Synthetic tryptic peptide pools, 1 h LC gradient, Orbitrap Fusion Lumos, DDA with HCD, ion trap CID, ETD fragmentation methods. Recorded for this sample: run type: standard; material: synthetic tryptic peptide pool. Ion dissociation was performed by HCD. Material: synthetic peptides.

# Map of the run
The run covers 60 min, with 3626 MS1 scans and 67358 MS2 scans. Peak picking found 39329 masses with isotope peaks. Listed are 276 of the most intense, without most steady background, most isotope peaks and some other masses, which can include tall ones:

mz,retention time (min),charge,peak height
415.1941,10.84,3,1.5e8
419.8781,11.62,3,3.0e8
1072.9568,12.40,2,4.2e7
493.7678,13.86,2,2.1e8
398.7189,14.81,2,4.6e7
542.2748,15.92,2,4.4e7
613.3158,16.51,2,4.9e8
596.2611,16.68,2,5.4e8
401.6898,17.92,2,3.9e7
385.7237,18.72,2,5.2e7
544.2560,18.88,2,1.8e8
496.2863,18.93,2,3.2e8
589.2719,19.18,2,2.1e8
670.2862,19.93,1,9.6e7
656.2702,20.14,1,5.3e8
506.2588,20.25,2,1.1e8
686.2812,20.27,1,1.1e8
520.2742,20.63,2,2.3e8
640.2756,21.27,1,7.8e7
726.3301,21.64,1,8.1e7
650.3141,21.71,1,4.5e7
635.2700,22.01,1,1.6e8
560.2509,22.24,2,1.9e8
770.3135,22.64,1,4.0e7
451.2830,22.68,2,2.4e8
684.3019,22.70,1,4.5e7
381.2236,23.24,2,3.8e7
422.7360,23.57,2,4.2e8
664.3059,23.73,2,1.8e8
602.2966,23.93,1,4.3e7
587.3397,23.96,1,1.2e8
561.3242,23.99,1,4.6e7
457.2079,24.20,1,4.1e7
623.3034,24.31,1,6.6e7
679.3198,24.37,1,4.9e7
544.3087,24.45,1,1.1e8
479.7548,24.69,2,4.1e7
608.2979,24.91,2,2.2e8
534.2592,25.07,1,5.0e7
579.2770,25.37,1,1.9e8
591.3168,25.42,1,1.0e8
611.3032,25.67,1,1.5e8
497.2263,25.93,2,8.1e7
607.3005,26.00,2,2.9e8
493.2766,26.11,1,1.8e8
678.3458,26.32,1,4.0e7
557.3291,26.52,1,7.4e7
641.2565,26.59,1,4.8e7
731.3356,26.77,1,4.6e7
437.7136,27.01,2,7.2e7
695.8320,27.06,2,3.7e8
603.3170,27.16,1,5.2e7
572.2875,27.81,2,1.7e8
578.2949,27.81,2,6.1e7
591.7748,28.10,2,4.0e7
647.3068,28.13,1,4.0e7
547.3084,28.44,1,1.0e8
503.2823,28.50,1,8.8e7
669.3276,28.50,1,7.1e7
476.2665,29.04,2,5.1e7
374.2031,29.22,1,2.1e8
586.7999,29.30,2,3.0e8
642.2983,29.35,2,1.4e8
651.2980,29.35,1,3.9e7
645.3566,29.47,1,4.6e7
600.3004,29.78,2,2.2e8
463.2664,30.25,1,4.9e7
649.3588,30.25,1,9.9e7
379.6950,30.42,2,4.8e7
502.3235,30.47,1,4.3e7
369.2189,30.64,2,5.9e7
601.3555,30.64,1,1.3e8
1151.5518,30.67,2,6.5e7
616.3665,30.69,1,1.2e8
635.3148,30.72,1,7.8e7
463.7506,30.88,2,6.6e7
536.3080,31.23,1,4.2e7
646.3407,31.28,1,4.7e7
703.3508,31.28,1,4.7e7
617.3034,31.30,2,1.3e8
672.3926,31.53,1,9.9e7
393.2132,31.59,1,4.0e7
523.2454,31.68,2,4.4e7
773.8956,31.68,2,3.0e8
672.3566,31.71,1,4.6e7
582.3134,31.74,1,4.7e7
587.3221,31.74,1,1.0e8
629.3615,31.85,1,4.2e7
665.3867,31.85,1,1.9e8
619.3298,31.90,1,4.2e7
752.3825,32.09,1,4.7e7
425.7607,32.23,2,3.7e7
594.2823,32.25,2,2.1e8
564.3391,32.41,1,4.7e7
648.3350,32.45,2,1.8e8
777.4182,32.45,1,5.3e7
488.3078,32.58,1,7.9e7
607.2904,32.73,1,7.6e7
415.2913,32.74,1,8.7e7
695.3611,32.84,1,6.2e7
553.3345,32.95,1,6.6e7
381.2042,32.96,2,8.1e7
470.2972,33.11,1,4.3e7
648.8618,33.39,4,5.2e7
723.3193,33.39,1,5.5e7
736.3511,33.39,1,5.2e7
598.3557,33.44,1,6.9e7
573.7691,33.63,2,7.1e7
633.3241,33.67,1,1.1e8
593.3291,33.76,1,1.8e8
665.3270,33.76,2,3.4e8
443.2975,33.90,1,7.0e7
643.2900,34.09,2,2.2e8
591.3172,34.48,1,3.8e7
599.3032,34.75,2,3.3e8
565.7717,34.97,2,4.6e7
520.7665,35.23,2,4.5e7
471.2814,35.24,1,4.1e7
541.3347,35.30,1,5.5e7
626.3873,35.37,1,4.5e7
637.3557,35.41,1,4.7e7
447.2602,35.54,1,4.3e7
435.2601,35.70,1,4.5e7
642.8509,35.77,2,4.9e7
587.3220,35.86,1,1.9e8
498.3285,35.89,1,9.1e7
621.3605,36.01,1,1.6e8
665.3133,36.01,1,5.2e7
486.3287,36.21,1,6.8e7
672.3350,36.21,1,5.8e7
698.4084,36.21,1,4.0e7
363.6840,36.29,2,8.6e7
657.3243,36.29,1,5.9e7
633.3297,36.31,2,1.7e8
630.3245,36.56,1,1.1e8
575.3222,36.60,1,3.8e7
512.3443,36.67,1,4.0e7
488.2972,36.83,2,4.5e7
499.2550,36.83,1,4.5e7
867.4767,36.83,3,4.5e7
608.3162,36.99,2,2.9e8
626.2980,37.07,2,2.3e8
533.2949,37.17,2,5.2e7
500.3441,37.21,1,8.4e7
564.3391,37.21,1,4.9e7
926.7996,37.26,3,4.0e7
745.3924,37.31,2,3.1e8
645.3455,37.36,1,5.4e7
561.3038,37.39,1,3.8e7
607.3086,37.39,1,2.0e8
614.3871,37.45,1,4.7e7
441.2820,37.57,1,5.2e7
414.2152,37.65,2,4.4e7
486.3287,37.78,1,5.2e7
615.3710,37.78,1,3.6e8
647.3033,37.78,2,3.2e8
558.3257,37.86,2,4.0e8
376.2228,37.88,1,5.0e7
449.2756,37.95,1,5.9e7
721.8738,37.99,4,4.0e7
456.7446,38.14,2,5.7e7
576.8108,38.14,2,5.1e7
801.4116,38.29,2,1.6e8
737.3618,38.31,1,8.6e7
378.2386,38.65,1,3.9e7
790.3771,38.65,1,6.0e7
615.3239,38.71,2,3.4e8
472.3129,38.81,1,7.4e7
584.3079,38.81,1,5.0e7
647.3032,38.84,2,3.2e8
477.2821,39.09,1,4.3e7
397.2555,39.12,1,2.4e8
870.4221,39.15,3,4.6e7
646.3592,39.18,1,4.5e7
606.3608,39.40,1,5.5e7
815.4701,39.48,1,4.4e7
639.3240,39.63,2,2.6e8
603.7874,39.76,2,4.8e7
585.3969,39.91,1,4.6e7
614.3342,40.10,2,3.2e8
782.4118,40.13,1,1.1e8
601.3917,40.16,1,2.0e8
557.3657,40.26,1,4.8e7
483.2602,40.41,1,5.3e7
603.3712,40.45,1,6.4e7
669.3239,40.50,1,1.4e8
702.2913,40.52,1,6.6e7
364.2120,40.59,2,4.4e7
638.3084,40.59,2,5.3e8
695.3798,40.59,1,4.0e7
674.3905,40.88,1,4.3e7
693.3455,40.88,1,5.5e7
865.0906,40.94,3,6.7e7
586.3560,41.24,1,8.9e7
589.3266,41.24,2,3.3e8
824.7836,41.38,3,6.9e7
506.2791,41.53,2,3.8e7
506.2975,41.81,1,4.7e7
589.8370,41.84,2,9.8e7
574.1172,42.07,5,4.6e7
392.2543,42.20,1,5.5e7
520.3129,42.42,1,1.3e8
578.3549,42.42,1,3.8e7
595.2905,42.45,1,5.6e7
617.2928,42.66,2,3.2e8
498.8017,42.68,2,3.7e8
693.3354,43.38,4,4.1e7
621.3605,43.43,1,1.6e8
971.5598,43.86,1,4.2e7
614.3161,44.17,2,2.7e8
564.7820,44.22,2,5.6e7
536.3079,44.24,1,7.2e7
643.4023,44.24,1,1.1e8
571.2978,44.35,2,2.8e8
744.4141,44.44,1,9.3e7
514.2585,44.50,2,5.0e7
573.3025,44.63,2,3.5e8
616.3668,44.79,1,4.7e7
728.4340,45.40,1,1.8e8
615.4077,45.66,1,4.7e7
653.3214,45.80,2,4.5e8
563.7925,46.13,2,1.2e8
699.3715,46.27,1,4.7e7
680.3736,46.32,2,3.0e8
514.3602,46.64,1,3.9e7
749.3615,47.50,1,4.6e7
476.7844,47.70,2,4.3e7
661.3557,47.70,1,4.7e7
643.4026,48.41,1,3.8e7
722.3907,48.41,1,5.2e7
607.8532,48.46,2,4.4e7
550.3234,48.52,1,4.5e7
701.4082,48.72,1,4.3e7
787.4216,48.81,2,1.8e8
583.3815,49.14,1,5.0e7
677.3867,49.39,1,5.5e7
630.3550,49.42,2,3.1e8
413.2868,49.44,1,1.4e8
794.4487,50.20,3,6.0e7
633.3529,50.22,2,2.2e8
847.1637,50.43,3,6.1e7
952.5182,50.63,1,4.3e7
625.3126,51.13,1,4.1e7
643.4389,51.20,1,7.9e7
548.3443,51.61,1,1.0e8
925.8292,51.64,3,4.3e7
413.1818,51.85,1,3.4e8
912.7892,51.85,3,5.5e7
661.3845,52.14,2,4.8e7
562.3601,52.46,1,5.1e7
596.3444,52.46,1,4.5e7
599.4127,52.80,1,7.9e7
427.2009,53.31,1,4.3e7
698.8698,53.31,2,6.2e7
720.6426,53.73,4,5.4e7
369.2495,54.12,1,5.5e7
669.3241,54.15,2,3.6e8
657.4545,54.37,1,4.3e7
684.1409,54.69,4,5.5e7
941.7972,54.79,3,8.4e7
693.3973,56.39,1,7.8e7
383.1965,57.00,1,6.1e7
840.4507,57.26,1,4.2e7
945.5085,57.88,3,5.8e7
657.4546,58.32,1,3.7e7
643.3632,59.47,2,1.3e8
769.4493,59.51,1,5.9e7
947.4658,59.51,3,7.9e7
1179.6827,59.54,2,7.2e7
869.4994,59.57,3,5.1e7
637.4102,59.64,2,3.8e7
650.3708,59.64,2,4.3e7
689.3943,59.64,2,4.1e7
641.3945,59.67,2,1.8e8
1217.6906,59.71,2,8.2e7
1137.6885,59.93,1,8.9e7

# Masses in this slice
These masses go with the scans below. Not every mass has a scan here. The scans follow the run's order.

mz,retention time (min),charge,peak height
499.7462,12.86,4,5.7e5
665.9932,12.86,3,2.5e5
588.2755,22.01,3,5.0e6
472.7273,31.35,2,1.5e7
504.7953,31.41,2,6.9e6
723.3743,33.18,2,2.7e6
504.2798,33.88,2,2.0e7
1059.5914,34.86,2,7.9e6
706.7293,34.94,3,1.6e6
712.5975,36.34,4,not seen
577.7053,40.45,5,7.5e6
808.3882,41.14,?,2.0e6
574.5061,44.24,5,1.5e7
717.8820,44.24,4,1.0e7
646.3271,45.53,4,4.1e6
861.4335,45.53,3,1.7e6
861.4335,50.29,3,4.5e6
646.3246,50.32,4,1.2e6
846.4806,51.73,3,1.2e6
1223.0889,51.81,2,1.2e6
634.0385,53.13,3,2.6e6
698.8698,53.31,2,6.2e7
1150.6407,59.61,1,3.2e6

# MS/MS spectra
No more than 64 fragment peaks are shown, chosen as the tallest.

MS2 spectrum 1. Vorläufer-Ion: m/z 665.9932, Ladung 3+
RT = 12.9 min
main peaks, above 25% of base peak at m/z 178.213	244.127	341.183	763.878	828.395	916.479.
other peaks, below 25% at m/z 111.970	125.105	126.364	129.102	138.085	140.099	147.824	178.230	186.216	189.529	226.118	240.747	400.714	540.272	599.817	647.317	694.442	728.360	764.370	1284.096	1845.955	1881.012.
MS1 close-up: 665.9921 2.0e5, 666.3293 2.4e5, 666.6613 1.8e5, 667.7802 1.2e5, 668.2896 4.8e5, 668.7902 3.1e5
Fragment annotation:
226.118 → y2-H2O
244.127 → y2
341.183 → y3
599.817 → b11++
728.360 → b13++
763.878 → b14++
764.370 → b14++ isotope
828.395 → b15++
916.479 → b8
Proposed peptide: RHLATHAEPGQEQAEPPQ
Probability correct: 0.90

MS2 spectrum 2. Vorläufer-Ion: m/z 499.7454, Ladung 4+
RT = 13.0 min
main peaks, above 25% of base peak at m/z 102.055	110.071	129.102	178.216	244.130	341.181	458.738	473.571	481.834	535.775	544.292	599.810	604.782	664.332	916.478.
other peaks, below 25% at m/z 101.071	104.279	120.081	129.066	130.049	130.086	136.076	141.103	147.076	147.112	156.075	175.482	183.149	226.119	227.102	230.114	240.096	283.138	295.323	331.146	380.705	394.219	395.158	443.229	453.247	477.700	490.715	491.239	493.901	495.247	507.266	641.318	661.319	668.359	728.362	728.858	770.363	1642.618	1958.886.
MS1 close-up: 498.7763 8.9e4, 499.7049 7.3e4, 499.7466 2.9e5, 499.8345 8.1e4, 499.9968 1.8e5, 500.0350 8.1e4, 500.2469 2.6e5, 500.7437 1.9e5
Same neutral mass as scan 1, at another charge and at about the same time. The peaks in common include scan 1's b8, b11++, b13++, y2 and y3.
Fragment annotation:
101.071 → imm Q
102.055 → imm E
110.071 → imm H
129.066 → y1-H2O
130.049 → y1-NH3
147.076 → y1
226.119 → y2-H2O
227.102 → y2-NH3
244.130 → y2
283.138 → internal PGQ
341.181 → y3
394.219 → b7++
443.229 → b12+++
458.738 → b8++
495.247 → precursor-H2O++++
507.266 → b9++
535.775 → b10++
599.810 → b11++
664.332 → b12++
728.362 → b13++
728.858 → b13++ isotope
916.478 → b8
Proposed peptide: RHLATHAEPGQEQAEPPQ
Probability correct: 0.99

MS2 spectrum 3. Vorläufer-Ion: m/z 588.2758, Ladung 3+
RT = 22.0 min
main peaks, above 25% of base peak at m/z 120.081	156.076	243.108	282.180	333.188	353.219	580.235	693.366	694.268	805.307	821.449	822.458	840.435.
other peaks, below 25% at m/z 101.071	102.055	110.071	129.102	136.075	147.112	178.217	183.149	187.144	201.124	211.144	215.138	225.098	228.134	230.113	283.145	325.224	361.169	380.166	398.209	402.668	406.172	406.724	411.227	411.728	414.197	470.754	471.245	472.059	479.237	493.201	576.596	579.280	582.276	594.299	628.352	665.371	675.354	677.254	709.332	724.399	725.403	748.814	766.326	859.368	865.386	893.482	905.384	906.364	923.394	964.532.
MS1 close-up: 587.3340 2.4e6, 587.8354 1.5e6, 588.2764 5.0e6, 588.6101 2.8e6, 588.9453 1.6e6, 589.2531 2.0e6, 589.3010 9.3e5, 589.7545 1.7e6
Fragment annotation:
101.071 → imm Q
110.071 → imm H
120.081 → imm F
136.075 → imm Y
156.076 → y1
187.144 → a2
215.138 → b2
225.098 → y2-H2O
228.134 → internal QV
230.113 → internal TQ
243.108 → y2
380.166 → internal GHGQ
402.668 → y7-H2O++
406.172 → y3
471.245 → b9++
493.201 → y4
580.235 → y5
582.276 → precursor-H2O+++
594.299 → b6
665.371 → a7
675.354 → b7-H2O
677.254 → y6-NH3
693.366 → b7
766.326 → y14-NH3++
805.307 → y7-NH3
840.435 → b8
906.364 → y8-NH3
Proposed peptide: TIGHGQVFTQNSSYSH
Probability correct: 0.99

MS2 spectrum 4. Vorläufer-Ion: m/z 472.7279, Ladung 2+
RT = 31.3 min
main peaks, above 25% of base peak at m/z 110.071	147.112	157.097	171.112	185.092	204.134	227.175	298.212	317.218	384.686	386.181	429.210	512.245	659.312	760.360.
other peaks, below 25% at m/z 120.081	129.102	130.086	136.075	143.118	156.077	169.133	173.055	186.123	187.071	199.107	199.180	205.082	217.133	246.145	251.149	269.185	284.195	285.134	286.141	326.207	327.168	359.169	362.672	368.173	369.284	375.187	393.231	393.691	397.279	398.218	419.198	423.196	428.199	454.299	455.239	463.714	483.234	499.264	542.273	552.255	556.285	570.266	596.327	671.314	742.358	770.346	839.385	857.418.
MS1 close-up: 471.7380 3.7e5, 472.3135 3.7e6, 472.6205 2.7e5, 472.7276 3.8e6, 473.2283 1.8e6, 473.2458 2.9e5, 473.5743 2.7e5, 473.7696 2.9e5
Fragment annotation:
110.071 → imm H
120.081 → imm F
157.097 → a2
185.092 → b2
187.071 → y2-H2O
205.082 → y2
286.141 → b3
368.173 → internal TFH-H2O
375.187 → y4
386.181 → internal TFH
398.218 → internal FHL
419.198 → b8-H2O++
423.196 → internal HLGD
428.199 → b8++
429.210 → y8++
455.239 → internal FHLG
483.234 → internal PTFH
499.264 → internal TFHL
512.245 → y5
542.273 → a5
552.255 → b5-H2O
570.266 → b5
596.327 → internal PTFHL
659.312 → y6
742.358 → y7-H2O
760.360 → y7
857.418 → y8
Proposed peptide: SPTFHLGDA
Probability correct: 0.99

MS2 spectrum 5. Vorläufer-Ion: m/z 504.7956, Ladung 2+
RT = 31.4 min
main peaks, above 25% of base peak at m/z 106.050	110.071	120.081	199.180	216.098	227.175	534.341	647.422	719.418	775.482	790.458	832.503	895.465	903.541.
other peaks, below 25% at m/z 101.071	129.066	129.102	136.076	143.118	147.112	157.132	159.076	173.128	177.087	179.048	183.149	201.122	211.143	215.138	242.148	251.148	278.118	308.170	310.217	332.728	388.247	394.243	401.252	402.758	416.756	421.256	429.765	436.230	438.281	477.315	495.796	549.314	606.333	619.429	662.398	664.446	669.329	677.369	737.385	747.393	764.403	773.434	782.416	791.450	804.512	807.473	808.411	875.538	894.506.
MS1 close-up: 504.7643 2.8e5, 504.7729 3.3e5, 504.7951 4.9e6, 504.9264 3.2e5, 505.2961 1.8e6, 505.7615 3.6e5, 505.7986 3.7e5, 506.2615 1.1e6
Fragment annotation:
101.071 → imm Q
106.050 → y1
110.071 → imm H
129.066 → internal GA
159.076 → y2-H2O
177.087 → y2
199.180 → a2
216.098 → y3-H2O
227.175 → b2
242.148 → internal LQ
251.148 → internal IH
308.170 → internal IHG
388.247 → b7++
416.756 → b8++
421.256 → internal LIHG
436.230 → internal HGLQ
477.315 → b4
534.341 → b5
619.429 → a6
647.422 → b6
669.329 → y7
764.403 → y8-H2O
775.482 → b7
782.416 → y8
804.512 → a8
832.503 → b8
875.538 → a9
903.541 → b9
Proposed peptide: ILIHGLQGAS
Probability correct: 0.99

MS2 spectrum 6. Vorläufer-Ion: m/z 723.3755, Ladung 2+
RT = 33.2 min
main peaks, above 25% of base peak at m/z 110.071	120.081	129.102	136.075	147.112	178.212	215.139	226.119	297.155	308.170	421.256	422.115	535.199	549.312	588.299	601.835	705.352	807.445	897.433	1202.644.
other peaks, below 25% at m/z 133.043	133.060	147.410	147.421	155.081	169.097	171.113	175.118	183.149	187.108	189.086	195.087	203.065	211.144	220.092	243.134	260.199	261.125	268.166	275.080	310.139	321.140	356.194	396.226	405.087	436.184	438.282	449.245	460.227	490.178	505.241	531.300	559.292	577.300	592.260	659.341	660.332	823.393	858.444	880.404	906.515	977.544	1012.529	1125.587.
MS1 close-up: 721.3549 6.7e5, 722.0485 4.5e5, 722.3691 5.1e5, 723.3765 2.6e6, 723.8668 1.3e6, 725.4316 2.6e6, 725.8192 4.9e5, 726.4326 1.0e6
Fragment annotation:
110.071 → imm H
133.060 → y1
195.087 → b2
203.065 → y2-NH3
220.092 → y2
268.166 → internal PGL
308.170 → b3
310.139 → internal PPD
321.140 → y3
421.256 → b4
531.300 → b5-H2O
549.312 → b5
577.300 → internal PPDPGL
588.299 → y6
858.444 → b8
880.404 → y9-NH3
897.433 → y9
1012.529 → b10
1125.587 → b11
Proposed peptide: GHLLQPPDPGLTSN
Probability correct: 0.99

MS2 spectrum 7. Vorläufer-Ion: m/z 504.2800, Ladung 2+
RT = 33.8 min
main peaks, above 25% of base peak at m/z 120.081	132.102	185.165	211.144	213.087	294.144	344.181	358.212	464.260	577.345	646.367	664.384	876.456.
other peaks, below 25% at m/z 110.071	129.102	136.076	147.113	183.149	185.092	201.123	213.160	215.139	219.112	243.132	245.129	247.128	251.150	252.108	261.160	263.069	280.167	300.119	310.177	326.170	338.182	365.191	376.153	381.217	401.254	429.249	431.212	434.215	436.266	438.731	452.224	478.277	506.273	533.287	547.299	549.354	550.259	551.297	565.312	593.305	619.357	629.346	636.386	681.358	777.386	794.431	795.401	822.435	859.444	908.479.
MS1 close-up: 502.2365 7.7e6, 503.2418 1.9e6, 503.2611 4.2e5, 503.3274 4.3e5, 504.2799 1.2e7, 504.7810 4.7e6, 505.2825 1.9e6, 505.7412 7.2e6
Fragment annotation:
110.071 → imm H
132.102 → y1
185.092 → internal SP
185.165 → a2
201.123 → internal LS
213.087 → internal PD
213.160 → b2
247.128 → y2
251.150 → internal HL
252.108 → internal NH
300.119 → internal SPD
310.177 → b3-NH3
326.170 → y3-H2O
338.182 → internal HLS
344.181 → y3
365.191 → internal LNH
381.217 → b7++
431.212 → y4
436.266 → a4
438.731 → b8++
452.224 → internal NHLS
464.260 → b4
478.277 → internal LNHL
549.354 → a5
577.345 → b5
636.386 → a6
646.367 → b6-H2O
664.384 → b6
681.358 → y6
777.386 → y7-H2O
795.401 → y7
876.456 → b8
908.479 → y8
Proposed peptide: VLNHLSPDL
Probability correct: 0.99

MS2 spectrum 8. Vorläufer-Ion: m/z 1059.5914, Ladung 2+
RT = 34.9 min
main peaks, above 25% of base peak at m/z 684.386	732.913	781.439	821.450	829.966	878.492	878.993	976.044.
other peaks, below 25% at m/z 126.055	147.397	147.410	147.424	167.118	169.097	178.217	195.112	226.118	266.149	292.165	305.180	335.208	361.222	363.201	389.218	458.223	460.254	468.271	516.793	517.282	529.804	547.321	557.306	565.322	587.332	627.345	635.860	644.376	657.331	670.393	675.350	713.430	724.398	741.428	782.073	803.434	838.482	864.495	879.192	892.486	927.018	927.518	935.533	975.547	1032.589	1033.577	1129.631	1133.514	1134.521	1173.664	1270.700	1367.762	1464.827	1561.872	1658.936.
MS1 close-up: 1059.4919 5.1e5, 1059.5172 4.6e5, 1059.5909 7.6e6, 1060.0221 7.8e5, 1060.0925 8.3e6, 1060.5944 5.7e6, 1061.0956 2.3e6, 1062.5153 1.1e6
Fragment annotation:
167.118 → internal PP-CO
169.097 → b2
195.112 → internal PP
226.118 → internal PGA
266.149 → b3
292.165 → internal PPP
305.180 → y3
335.208 → a4
363.201 → b4
389.218 → internal PPPP
460.254 → b5
517.282 → internal PPPPGA
529.804 → y12-H2O++
547.321 → internal PPPLAA
557.306 → b6
587.332 → y13++
627.345 → y7
635.860 → y14++
684.386 → y15++
724.398 → y8
732.913 → y16++
781.439 → y17++
803.434 → y9-H2O
821.450 → y9
829.966 → y18++
878.492 → y19++
878.993 → y19++ isotope
892.486 → y10
927.018 → y20++
927.518 → y20++ isotope
975.547 → y21++
976.044 → y21++ isotope
1173.664 → y13
1367.762 → y15
1464.827 → y16
1561.872 → y17
1658.936 → y18
Proposed peptide: APPPPPPPPPPLAAPPPPGASAK
Probability correct: 0.99

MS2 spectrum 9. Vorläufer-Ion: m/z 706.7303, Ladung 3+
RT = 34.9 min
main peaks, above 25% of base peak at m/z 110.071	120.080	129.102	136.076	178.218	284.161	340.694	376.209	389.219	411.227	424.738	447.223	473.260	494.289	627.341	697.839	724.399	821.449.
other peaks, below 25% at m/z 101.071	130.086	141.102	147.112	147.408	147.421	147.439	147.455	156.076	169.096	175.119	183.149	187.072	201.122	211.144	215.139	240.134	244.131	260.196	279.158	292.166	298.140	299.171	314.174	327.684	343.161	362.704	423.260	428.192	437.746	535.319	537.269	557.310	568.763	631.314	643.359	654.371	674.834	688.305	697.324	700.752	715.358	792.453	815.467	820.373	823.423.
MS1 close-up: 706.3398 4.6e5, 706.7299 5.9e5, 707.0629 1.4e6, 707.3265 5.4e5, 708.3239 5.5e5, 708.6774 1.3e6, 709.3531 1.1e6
Same neutral mass as scan 8, in a different charge state and at about the same time. Recurring here: that scan's b2, b6, y7, y8 and y9.
Fragment annotation:
129.102 → y1-H2O
130.086 → y1-NH3
141.102 → a2
147.112 → y1
169.096 → b2
201.122 → y2-NH3
240.134 → internal AAP
292.166 → internal PPP
314.174 → y7++
362.704 → y8++
376.209 → y4
389.219 → internal PPPP
411.227 → y9++
437.746 → y10-H2O++
473.260 → y11-H2O++
557.310 → b6
627.341 → y7
654.371 → b7
724.399 → y8
821.449 → y9
Proposed peptide: APPPPPPPPPPLAAPPPPGASAK
Probability correct: 0.90

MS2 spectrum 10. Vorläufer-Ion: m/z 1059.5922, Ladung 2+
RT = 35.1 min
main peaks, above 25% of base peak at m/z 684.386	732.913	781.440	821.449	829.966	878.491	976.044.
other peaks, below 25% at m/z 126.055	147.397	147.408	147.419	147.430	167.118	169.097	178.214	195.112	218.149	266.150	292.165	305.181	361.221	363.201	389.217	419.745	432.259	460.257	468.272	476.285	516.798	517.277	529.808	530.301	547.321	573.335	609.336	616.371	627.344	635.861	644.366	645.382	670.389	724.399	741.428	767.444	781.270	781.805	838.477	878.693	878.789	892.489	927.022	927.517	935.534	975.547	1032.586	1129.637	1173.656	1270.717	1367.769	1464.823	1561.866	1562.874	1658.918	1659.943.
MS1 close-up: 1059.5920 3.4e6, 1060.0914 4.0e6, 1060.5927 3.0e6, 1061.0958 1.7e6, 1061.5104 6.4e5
The same neutral mass as scan 9, at another charge and at about the same time. Recurring here: that scan's b2, y7, y8 and y9.
Fragment annotation:
167.118 → internal PP-CO
169.097 → b2
195.112 → internal PP
218.149 → y2
266.150 → b3
292.165 → internal PPP
305.181 → y3
363.201 → b4
389.217 → internal PPPP
432.259 → a5
460.257 → b5
476.285 → internal PPPLA
517.277 → internal PPPPGA
529.808 → y12-H2O++
530.301 → y6
547.321 → internal PPPLAA
573.335 → internal PPPPLA
609.336 → y7-H2O
627.344 → y7
635.861 → y14++
684.386 → y15++
724.399 → y8
732.913 → y16++
781.440 → y17++
821.449 → y9
829.966 → y18++
878.491 → y19++
892.489 → y10
927.022 → y20++
927.517 → b10-H2O
975.547 → y21++
976.044 → y21++ isotope
1173.656 → y13
1270.717 → y14
1367.769 → y15
1464.823 → y16
1561.866 → y17
1562.874 → y17 isotope
1658.918 → y18
Proposed peptide: APPPPPPPPPPLAAPPPPGASAK
Probability correct: 0.99

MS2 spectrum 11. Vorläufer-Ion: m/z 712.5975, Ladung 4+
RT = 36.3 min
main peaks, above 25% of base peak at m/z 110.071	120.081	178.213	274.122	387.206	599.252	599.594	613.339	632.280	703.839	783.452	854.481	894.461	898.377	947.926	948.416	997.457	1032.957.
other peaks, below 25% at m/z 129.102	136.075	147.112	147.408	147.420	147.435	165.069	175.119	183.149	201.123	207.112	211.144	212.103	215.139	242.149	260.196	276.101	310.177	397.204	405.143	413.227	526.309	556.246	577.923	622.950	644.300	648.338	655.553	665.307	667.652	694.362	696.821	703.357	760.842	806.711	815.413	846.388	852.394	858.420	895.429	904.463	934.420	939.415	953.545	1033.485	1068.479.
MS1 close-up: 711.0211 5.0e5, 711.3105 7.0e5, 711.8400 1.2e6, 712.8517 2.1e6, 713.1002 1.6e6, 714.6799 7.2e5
Fragment annotation:
110.071 → imm H
175.119 → y1
201.123 → internal IS
207.112 → y3++
212.103 → b2-CH4SO
215.139 → internal IT
242.149 → internal VAA
276.101 → b2
405.143 → b3
413.227 → y3
526.309 → y4
556.246 → b14+++
599.252 → b15+++
599.594 → b15+++ isotope
613.339 → y5
632.280 → b16+++
665.307 → b17+++
783.452 → y7
854.481 → y8
898.377 → b15++
939.415 → b16-NH3++
947.926 → b16++
948.416 → b16++ isotope
953.545 → y9
997.457 → b17++
1032.957 → b18++
1068.479 → b19++
Proposed peptide: M[Oxidation]QESQETHISNHLDEVVAAVSITHR
Probability correct: 0.99

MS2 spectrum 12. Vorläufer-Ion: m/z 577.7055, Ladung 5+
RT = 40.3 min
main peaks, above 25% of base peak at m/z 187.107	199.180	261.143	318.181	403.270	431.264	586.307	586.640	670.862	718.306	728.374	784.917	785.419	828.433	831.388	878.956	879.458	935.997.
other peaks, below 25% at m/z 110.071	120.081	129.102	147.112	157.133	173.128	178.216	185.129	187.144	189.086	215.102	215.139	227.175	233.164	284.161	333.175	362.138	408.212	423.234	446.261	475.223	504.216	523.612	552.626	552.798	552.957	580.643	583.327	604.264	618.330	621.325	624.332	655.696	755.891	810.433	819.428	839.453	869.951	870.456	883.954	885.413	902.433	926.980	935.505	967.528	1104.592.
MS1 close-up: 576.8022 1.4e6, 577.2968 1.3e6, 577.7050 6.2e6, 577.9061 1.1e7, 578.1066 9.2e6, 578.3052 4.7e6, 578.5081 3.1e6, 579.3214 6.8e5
Fragment annotation:
110.071 → imm H
129.102 → y1-H2O
147.112 → y1
157.133 → internal LA-CO
185.129 → internal LA
187.107 → a2
187.144 → internal LT-CO
189.086 → internal TS
199.180 → internal LL-CO
215.102 → b2
215.139 → internal LT
227.175 → internal LL
333.175 → y3
362.138 → b3
446.261 → y4
475.223 → b4
504.216 → internal M[Oxidation]LEN
523.612 → y13+++
552.626 → y14+++
552.798 → y9++
552.957 → y14+++ isotope
583.327 → y5
586.307 → y15+++
586.640 → y15+++ isotope
604.264 → b5
621.325 → y10++
670.862 → y11++
718.306 → b6
728.374 → y12++
784.917 → y13++
785.419 → y13++ isotope
819.428 → y14-H2O++
828.433 → y14++
831.388 → b7
869.951 → y15-H2O++
870.456 → b23+++
878.956 → y15++
879.458 → y15++ isotope
885.413 → b8-NH3
902.433 → b8
926.980 → y16-NH3++
935.505 → y16++
935.997 → y16++ isotope
967.528 → y8
1104.592 → y9
Proposed peptide: DVM[Oxidation]LENLALLTSLDVHHQKQHLGEK
Probability correct: 0.99

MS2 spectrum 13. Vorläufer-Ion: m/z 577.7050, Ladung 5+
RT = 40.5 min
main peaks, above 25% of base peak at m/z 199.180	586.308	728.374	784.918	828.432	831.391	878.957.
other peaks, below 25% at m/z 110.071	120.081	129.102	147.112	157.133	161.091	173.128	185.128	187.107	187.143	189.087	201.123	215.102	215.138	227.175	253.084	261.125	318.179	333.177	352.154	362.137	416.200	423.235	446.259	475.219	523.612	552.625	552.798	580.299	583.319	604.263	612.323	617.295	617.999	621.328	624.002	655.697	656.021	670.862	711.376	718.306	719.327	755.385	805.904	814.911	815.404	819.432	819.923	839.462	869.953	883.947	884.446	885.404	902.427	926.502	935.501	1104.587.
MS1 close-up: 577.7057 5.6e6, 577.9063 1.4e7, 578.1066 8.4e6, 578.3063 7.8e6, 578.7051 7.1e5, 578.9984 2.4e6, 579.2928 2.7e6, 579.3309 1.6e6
The same precursor as scan 12 and at about the same time. The peaks in common include that scan's y12++, y13++, y13+++, y14++, y14+++, y15++, y15+++ and y16++.
Fragment annotation:
110.071 → imm H
129.102 → y1-H2O
147.112 → y1
157.133 → internal LA-CO
161.091 → internal TS-CO
173.128 → internal SL-CO
185.128 → internal LA
187.107 → a2
187.143 → internal LT-CO
189.087 → internal TS
199.180 → internal LL-CO
201.123 → internal SL
215.102 → b2
215.138 → internal LT
227.175 → internal LL
261.125 → internal M[Oxidation]L
333.177 → y3
362.137 → b3
446.259 → y4
475.219 → b4
523.612 → y13+++
552.625 → y14+++
552.798 → y9++
583.319 → y5
586.308 → y15+++
604.263 → b5
612.323 → y10-H2O++
621.328 → y10++
624.002 → y16+++
670.862 → y11++
711.376 → y6
718.306 → b6
728.374 → y12++
784.918 → y13++
819.432 → y14-H2O++
819.923 → y14-NH3++
828.432 → y14++
831.391 → b7
869.953 → y15-H2O++
878.957 → y15++
885.404 → b8-NH3
902.427 → b8
926.502 → y16-H2O++
935.501 → y16++
1104.587 → y9
Proposed peptide: DVM[Oxidation]LENLALLTSLDVHHQKQHLGEK
Probability correct: 0.99

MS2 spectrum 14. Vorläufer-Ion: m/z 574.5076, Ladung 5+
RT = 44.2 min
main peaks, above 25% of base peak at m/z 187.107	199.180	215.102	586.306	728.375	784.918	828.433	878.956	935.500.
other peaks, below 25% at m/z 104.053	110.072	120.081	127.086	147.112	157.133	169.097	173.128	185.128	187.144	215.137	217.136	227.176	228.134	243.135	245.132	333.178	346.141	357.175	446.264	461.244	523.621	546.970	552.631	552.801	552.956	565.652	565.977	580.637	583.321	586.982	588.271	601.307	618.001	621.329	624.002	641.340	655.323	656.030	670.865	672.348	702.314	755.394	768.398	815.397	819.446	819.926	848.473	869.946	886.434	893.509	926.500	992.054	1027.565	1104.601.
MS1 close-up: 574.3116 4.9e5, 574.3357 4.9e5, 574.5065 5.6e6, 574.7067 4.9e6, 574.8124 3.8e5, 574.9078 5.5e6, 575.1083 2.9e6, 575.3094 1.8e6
Compared with scan 13, the neutral mass is about 15.99 Da lighter. Shared peaks include that scan's y13++, y13+++, y14++, y14+++, y15++, y15+++, y16++ and y16+++. Moved by the same mass: scan 13's b3 to 346.141, b5 to 588.271, b6 to 702.314, b7 to 815.397, b8 to 886.434.
Fragment annotation:
104.053 → imm M
110.072 → imm H
147.112 → y1
157.133 → internal LA-CO
185.128 → internal LA
187.107 → a2
187.144 → internal LT-CO
199.180 → internal LL-CO
215.102 → b2
215.137 → internal LT
217.136 → internal ML-CO
227.176 → internal LL
228.134 → internal NL
243.135 → internal LE
245.132 → internal ML
333.178 → y3
346.141 → b3
357.175 → internal LEN
446.264 → y4
523.621 → y13+++
552.631 → y14+++
552.801 → y9++
583.321 → y5
586.306 → y15+++
588.271 → b5
621.329 → y10++
624.002 → y16+++
670.865 → y11++
702.314 → b6
728.375 → y12++
784.918 → y13++
815.397 → b7
819.446 → y14-H2O++
819.926 → y14-NH3++
828.433 → y14++
869.946 → y15-H2O++
878.956 → y15++
886.434 → b8
926.500 → y16-H2O++
935.500 → y16++
992.054 → y17++
1027.565 → y18++
1104.601 → y9
Proposed peptide: DVMLENLALLTSLDVHHQKQHLGEK
Probability correct: 0.99

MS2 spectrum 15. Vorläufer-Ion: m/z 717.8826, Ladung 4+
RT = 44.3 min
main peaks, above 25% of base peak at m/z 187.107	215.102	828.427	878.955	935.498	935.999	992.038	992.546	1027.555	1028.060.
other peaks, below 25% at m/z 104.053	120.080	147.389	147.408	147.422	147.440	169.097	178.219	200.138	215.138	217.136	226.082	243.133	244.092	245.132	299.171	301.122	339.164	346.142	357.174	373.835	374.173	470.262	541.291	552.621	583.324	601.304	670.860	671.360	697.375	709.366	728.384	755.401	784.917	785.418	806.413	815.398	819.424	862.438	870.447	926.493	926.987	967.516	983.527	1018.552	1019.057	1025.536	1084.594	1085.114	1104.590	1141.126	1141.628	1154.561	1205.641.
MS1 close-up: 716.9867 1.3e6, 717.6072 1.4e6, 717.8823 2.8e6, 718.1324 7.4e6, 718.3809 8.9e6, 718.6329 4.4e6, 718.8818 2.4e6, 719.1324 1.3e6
The same neutral mass as scan 14, in a different charge state and at about the same time. Shared peaks include that scan's y12++, y13++, y14++, y14+++, y15++, y16++, y17++ and y18++.
Fragment annotation:
104.053 → imm M
187.107 → a2
215.102 → b2
215.138 → internal LT
217.136 → internal ML-CO
226.082 → internal EN-H2O
243.133 → internal LE
244.092 → internal EN
245.132 → internal ML
299.171 → internal NLA
339.164 → internal LEN-H2O
346.142 → b3
357.174 → internal LEN
374.173 → internal MLE
470.262 → internal LENL
552.621 → y14+++
583.324 → y5
670.860 → y11++
671.360 → y11++ isotope
728.384 → y12++
784.917 → y13++
785.418 → y13++ isotope
815.398 → b7
819.424 → y14-H2O++
828.427 → y14++
870.447 → y15-NH3++
878.955 → y15++
926.493 → y16-H2O++
926.987 → y16-NH3++
935.498 → y16++
935.999 → y16++ isotope
983.527 → y17-NH3++
992.038 → y17++
992.546 → y17++ isotope
1018.552 → y18-H2O++
1019.057 → y18-NH3++
1027.555 → y18++
1028.060 → y18++ isotope
1104.590 → y9
1141.126 → y20++
1141.628 → y20++ isotope
1205.641 → y21++
Proposed peptide: DVMLENLALLTSLDVHHQKQHLGEK
Probability correct: 0.99

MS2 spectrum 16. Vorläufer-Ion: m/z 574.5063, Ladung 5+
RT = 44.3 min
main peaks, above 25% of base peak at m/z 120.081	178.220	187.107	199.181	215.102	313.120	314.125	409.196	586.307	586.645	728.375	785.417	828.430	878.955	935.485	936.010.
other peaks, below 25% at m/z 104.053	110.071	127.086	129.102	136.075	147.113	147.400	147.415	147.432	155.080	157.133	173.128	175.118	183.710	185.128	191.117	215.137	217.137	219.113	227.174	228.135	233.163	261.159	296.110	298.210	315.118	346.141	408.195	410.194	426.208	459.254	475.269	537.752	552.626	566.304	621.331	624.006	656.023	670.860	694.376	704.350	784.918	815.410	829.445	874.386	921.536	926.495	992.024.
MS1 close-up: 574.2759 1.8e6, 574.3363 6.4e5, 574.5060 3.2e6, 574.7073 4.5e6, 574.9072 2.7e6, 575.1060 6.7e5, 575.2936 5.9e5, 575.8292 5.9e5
The same neutral mass as scan 15, at another charge and at about the same time. The peaks in common include that scan's y11++, y12++, y13++, y14++, y14+++, y15++, y16++ and y17++.
Fragment annotation:
104.053 → imm M
110.071 → imm H
129.102 → y1-H2O
147.113 → y1
157.133 → internal LA-CO
185.128 → internal LA
187.107 → a2
199.181 → internal LL-CO
215.102 → b2
215.137 → internal LT
227.174 → internal LL
228.135 → internal NL
298.210 → internal LAL
346.141 → b3
475.269 → y8-H2O++
552.626 → y14+++
586.307 → y15+++
586.645 → y15+++ isotope
621.331 → y10++
624.006 → y16+++
670.860 → y11++
728.375 → y12++
784.918 → y13++
815.410 → b7
828.430 → y14++
878.955 → y15++
926.495 → y16-H2O++
935.485 → y16++
992.024 → y17++
Proposed peptide: DVMLENLALLTSLDVHHQKQHLGEK
Probability correct: 0.99

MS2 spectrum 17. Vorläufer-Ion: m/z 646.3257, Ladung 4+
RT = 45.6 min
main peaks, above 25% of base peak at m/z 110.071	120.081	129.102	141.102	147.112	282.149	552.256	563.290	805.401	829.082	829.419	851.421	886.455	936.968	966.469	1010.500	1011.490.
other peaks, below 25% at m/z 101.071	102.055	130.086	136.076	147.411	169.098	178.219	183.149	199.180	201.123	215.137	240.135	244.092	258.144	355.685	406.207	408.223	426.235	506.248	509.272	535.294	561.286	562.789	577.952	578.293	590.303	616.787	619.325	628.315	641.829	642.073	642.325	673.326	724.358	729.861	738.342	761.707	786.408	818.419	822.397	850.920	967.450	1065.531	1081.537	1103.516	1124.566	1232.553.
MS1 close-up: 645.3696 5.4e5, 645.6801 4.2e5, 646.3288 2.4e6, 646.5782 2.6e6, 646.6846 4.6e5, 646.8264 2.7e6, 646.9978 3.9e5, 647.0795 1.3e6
Fragment annotation:
101.071 → imm Q
102.055 → imm E
110.071 → imm H
120.081 → imm F
129.102 → y1-H2O
130.086 → y1-NH3
141.102 → a2
147.112 → y1
169.098 → b2
201.123 → internal SL
258.144 → y2-NH3
282.149 → b6++
355.685 → b7++
406.207 → b8++
408.223 → b5-H2O
426.235 → b5
506.248 → b10++
509.272 → y4
535.294 → a6
552.256 → y9++
562.789 → b11++
563.290 → b6
577.952 → b16+++
578.293 → b16+++ isotope
616.787 → y10++
619.325 → b12++
641.829 → precursor-H2O++++
642.073 → precursor-NH3++++
642.325 → precursor-NH3++++ isotope
673.326 → y11++
729.861 → y12++
738.342 → y6
786.408 → y13++
805.401 → y21+++
829.082 → y22+++
829.419 → y22+++ isotope
850.920 → y14++
851.421 → y7
886.455 → y15++
936.968 → y16++
966.469 → y8
1010.500 → y17++
1011.490 → b10
1103.516 → y9
1124.566 → b11
1232.553 → y10
Proposed peptide: PAGSLHFTAEILLEHDINDSFQK
Probability correct: 0.99

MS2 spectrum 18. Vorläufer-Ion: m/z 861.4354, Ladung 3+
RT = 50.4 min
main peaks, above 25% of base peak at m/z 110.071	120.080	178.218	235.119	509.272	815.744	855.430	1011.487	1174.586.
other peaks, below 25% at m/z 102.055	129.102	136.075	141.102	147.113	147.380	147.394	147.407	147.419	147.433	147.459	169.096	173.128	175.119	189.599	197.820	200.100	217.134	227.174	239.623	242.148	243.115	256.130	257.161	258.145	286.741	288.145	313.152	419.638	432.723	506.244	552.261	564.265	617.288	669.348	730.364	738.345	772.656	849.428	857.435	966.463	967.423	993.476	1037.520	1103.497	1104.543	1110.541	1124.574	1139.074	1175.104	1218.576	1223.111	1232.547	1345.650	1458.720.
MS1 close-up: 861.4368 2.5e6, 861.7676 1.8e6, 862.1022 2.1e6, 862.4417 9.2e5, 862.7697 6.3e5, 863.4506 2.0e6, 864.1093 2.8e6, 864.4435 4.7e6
The same neutral mass as scan 17, in a different charge state, but 5 min later. The peaks in common include scan 17's b11, y1, y4, y6, y8, y9, y9++ and y10.
Fragment annotation:
102.055 → imm E
110.071 → imm H
120.080 → imm F
129.102 → y1-H2O
141.102 → a2
147.113 → y1
169.096 → b2
227.174 → internal IL
257.161 → y2-H2O
258.145 → y2-NH3
313.152 → b4
432.723 → b9-H2O++
506.244 → b10++
509.272 → y4
552.261 → y9++
738.345 → y6
855.430 → precursor-H2O+++
857.435 → b16-H2O++
966.463 → y8
993.476 → b10-H2O
1011.487 → b10
1037.520 → b19++
1103.497 → y9
1124.574 → b11
1218.576 → b22++
1232.547 → y10
1345.650 → y11
1458.720 → y12
Proposed peptide: PAGSLHFTAEILLEHDINDSFQK
Probability correct: 0.99

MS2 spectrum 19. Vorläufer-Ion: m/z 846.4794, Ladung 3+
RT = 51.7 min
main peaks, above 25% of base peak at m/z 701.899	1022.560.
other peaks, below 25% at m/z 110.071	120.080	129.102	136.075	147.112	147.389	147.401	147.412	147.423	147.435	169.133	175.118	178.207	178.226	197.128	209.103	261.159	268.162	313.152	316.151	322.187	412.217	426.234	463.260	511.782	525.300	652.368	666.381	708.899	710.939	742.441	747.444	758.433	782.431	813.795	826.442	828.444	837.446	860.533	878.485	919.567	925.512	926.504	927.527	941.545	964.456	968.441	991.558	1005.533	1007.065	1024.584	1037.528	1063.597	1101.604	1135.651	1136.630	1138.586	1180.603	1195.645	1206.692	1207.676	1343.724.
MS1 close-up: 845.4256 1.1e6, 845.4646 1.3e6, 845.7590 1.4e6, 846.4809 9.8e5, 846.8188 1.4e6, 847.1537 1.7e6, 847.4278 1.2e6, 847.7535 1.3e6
Fragment annotation:
110.071 → imm H
169.133 → a2
175.118 → y1
197.128 → b2
209.103 → internal AH
313.152 → internal PSQ
322.187 → internal HAL
412.217 → b4
426.234 → internal PSQI
463.260 → y8++
511.782 → y9++
525.300 → b5
666.381 → b13++
701.899 → b14++
758.433 → b15++
826.442 → b8
828.444 → y7
925.512 → b9
926.504 → b9 isotope
941.545 → y18++
1005.533 → y9-NH3
1007.065 → y19++
1022.560 → y9
1024.584 → b10
1063.597 → y20++
1135.651 → y10
1206.692 → y11
1207.676 → y11 isotope
1343.724 → y12
Proposed peptide: VPSQIMGLVVVAHALPPPTINEVR
Probability correct: 0.99

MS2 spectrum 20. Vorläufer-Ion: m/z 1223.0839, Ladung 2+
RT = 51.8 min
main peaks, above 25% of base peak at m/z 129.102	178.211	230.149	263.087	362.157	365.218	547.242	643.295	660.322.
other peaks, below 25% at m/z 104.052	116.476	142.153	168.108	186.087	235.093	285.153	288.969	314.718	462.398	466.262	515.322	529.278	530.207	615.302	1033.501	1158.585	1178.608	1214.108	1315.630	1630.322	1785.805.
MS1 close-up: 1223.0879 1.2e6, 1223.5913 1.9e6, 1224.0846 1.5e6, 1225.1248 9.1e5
Fragment annotation:
104.052 → imm M
186.087 → internal AN
230.149 → internal TK
235.093 → a2
263.087 → b2
285.153 → internal VAN
362.157 → b3
365.218 → y3
466.262 → y4
530.207 → b5-NH3
547.242 → b5
643.295 → b6-NH3
660.322 → b6
1033.501 → y18-H2O++
1315.630 → y11
1785.805 → y15
Proposed peptide: MMVANILNNEAFM[Oxidation]NQEITKAF
Probability correct: 0.90

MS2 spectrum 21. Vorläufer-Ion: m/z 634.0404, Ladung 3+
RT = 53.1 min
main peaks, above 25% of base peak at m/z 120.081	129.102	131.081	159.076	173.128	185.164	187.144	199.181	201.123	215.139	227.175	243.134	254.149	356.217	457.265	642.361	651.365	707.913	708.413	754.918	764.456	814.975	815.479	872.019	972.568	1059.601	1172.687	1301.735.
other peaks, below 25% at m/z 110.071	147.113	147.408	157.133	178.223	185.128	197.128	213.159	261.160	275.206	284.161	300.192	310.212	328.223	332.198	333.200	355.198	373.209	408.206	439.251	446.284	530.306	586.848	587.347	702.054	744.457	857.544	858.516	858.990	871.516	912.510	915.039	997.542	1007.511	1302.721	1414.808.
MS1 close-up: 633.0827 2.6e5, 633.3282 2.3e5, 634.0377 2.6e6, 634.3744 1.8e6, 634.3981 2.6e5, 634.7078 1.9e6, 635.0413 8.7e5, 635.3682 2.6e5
Fragment annotation:
129.102 → y1-H2O
131.081 → a2
147.113 → y1
159.076 → b2
173.128 → internal SL-CO
187.144 → internal LT-CO
197.128 → internal LT-H2O
199.181 → internal LL-CO
201.123 → internal SL
215.139 → internal LT
227.175 → internal LL
243.134 → internal LE
254.149 → b3-H2O
275.206 → y2
310.212 → internal LTL-H2O
328.223 → internal LTL
355.198 → b4-H2O
356.217 → internal LLE
373.209 → b4
457.265 → internal TLLE
530.306 → y9++
586.848 → y10++
587.347 → y10++ isotope
642.361 → y11-H2O++
651.365 → y11++
707.913 → y12++
708.413 → y12++ isotope
744.457 → y6
764.456 → y13++
814.975 → y14++
815.479 → y14++ isotope
857.544 → y7
871.516 → y15++
915.039 → y16++
972.568 → y8
1059.601 → y9
1172.687 → y10
1301.735 → y11
1302.721 → y11 isotope
1414.808 → y12
Proposed peptide: ASLTLLEISDLNELLKK
Probability correct: 0.99

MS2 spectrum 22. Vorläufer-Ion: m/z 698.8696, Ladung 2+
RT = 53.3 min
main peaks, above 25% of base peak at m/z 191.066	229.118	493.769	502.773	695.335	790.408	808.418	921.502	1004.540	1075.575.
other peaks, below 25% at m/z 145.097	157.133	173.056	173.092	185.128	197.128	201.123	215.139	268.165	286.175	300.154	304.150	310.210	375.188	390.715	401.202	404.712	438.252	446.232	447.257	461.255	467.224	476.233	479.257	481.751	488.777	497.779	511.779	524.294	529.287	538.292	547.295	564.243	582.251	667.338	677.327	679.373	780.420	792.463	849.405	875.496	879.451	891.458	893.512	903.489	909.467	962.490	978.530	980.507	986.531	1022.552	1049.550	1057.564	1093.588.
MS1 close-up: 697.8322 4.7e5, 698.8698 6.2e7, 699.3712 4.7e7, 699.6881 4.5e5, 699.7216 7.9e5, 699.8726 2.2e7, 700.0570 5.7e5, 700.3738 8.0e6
Fragment annotation:
145.097 → internal TA-CO
157.133 → internal AL-CO
173.056 → y2-H2O
173.092 → internal TA
185.128 → internal AL
191.066 → y2
197.128 → internal LT-H2O
201.123 → internal TV
215.139 → internal LT
229.118 → internal DL
268.165 → internal LTA-H2O
286.175 → internal LTA
300.154 → internal ALD
304.150 → y3
375.188 → y4
401.202 → internal TALD
404.712 → b7++
461.255 → b8++
467.224 → b4
476.233 → y5
479.257 → internal HDLL
502.773 → b9-H2O++
511.779 → b9++
538.292 → b10-H2O++
547.295 → b10++
564.243 → b5-H2O
582.251 → b5
667.338 → a6
677.327 → b6-H2O
695.335 → b6
780.420 → a7
790.408 → b7-H2O
808.418 → b7
893.512 → a8
903.489 → b8-H2O
921.502 → b8
1004.540 → b9-H2O
1022.552 → b9
1075.575 → b10-H2O
1093.588 → b10
Proposed peptide: ETVHDLLLTALDG
Probability correct: 0.99

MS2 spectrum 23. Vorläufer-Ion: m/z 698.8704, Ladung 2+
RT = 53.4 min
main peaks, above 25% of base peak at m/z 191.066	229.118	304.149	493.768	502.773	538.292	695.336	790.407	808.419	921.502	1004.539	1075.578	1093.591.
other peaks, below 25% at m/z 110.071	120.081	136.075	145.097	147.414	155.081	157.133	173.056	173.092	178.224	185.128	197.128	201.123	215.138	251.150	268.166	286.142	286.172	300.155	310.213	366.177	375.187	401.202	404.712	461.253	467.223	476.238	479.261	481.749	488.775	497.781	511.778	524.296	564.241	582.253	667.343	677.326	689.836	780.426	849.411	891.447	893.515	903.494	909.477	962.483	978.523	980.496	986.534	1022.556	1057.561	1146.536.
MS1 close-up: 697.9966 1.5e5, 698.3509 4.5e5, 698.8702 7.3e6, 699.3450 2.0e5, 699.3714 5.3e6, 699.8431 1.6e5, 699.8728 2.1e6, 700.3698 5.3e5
The same precursor as scan 22 and at about the same time. Shared peaks include that scan's b8++, b9, b9++, b10, y2, y3, y4 and y5.
Fragment annotation:
110.071 → imm H
145.097 → internal TA-CO
155.081 → internal TA-H2O
157.133 → internal AL-CO
173.056 → y2-H2O
173.092 → internal TA
185.128 → internal AL
191.066 → y2
197.128 → internal LT-H2O
201.123 → internal TV
215.138 → internal LT
229.118 → internal DL
268.166 → internal LTA-H2O
286.142 → y3-H2O
286.172 → internal LTA
300.155 → internal ALD
304.149 → y3
366.177 → internal HDL
375.187 → y4
401.202 → internal TALD
404.712 → b7++
461.253 → b8++
467.223 → b4
476.238 → y5
479.261 → internal HDLL
502.773 → b9-H2O++
511.778 → b9++
538.292 → b10-H2O++
564.241 → b5-H2O
582.253 → b5
667.343 → a6
677.326 → b6-H2O
695.336 → b6
780.426 → a7
790.407 → b7-H2O
808.419 → b7
893.515 → a8
903.494 → b8-H2O
921.502 → b8
1004.539 → b9-H2O
1022.556 → b9
1075.578 → b10-H2O
1093.591 → b10
Proposed peptide: ETVHDLLLTALDG
Probability correct: 0.99

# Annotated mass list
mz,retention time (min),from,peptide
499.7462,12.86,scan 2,RHLATHAEPGQEQAEPPQ
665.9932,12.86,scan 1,RHLATHAEPGQEQAEPPQ
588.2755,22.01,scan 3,TIGHGQVFTQNSSYSH
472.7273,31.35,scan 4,SPTFHLGDA
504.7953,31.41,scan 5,ILIHGLQGAS
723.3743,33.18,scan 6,GHLLQPPDPGLTSN
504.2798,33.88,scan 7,VLNHLSPDL
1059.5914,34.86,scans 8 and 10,APPPPPPPPPPLAAPPPPGASAK
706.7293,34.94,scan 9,APPPPPPPPPPLAAPPPPGASAK
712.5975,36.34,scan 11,M[Oxidation]QESQETHISNHLDEVVAAVSITHR
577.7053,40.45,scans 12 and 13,DVM[Oxidation]LENLALLTSLDVHHQKQHLGEK
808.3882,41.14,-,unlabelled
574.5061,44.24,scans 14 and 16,DVMLENLALLTSLDVHHQKQHLGEK
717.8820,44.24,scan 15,DVMLENLALLTSLDVHHQKQHLGEK
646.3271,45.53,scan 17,PAGSLHFTAEILLEHDINDSFQK
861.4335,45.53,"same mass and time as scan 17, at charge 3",PAGSLHFTAEILLEHDINDSFQK
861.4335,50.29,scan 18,PAGSLHFTAEILLEHDINDSFQK
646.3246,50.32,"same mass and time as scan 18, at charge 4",PAGSLHFTAEILLEHDINDSFQK
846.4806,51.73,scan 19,VPSQIMGLVVVAHALPPPTINEVR
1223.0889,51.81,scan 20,MMVANILNNEAFM[Oxidation]NQEITKAF
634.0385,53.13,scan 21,ASLTLLEISDLNELLKK
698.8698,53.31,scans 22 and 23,ETVHDLLLTALDG
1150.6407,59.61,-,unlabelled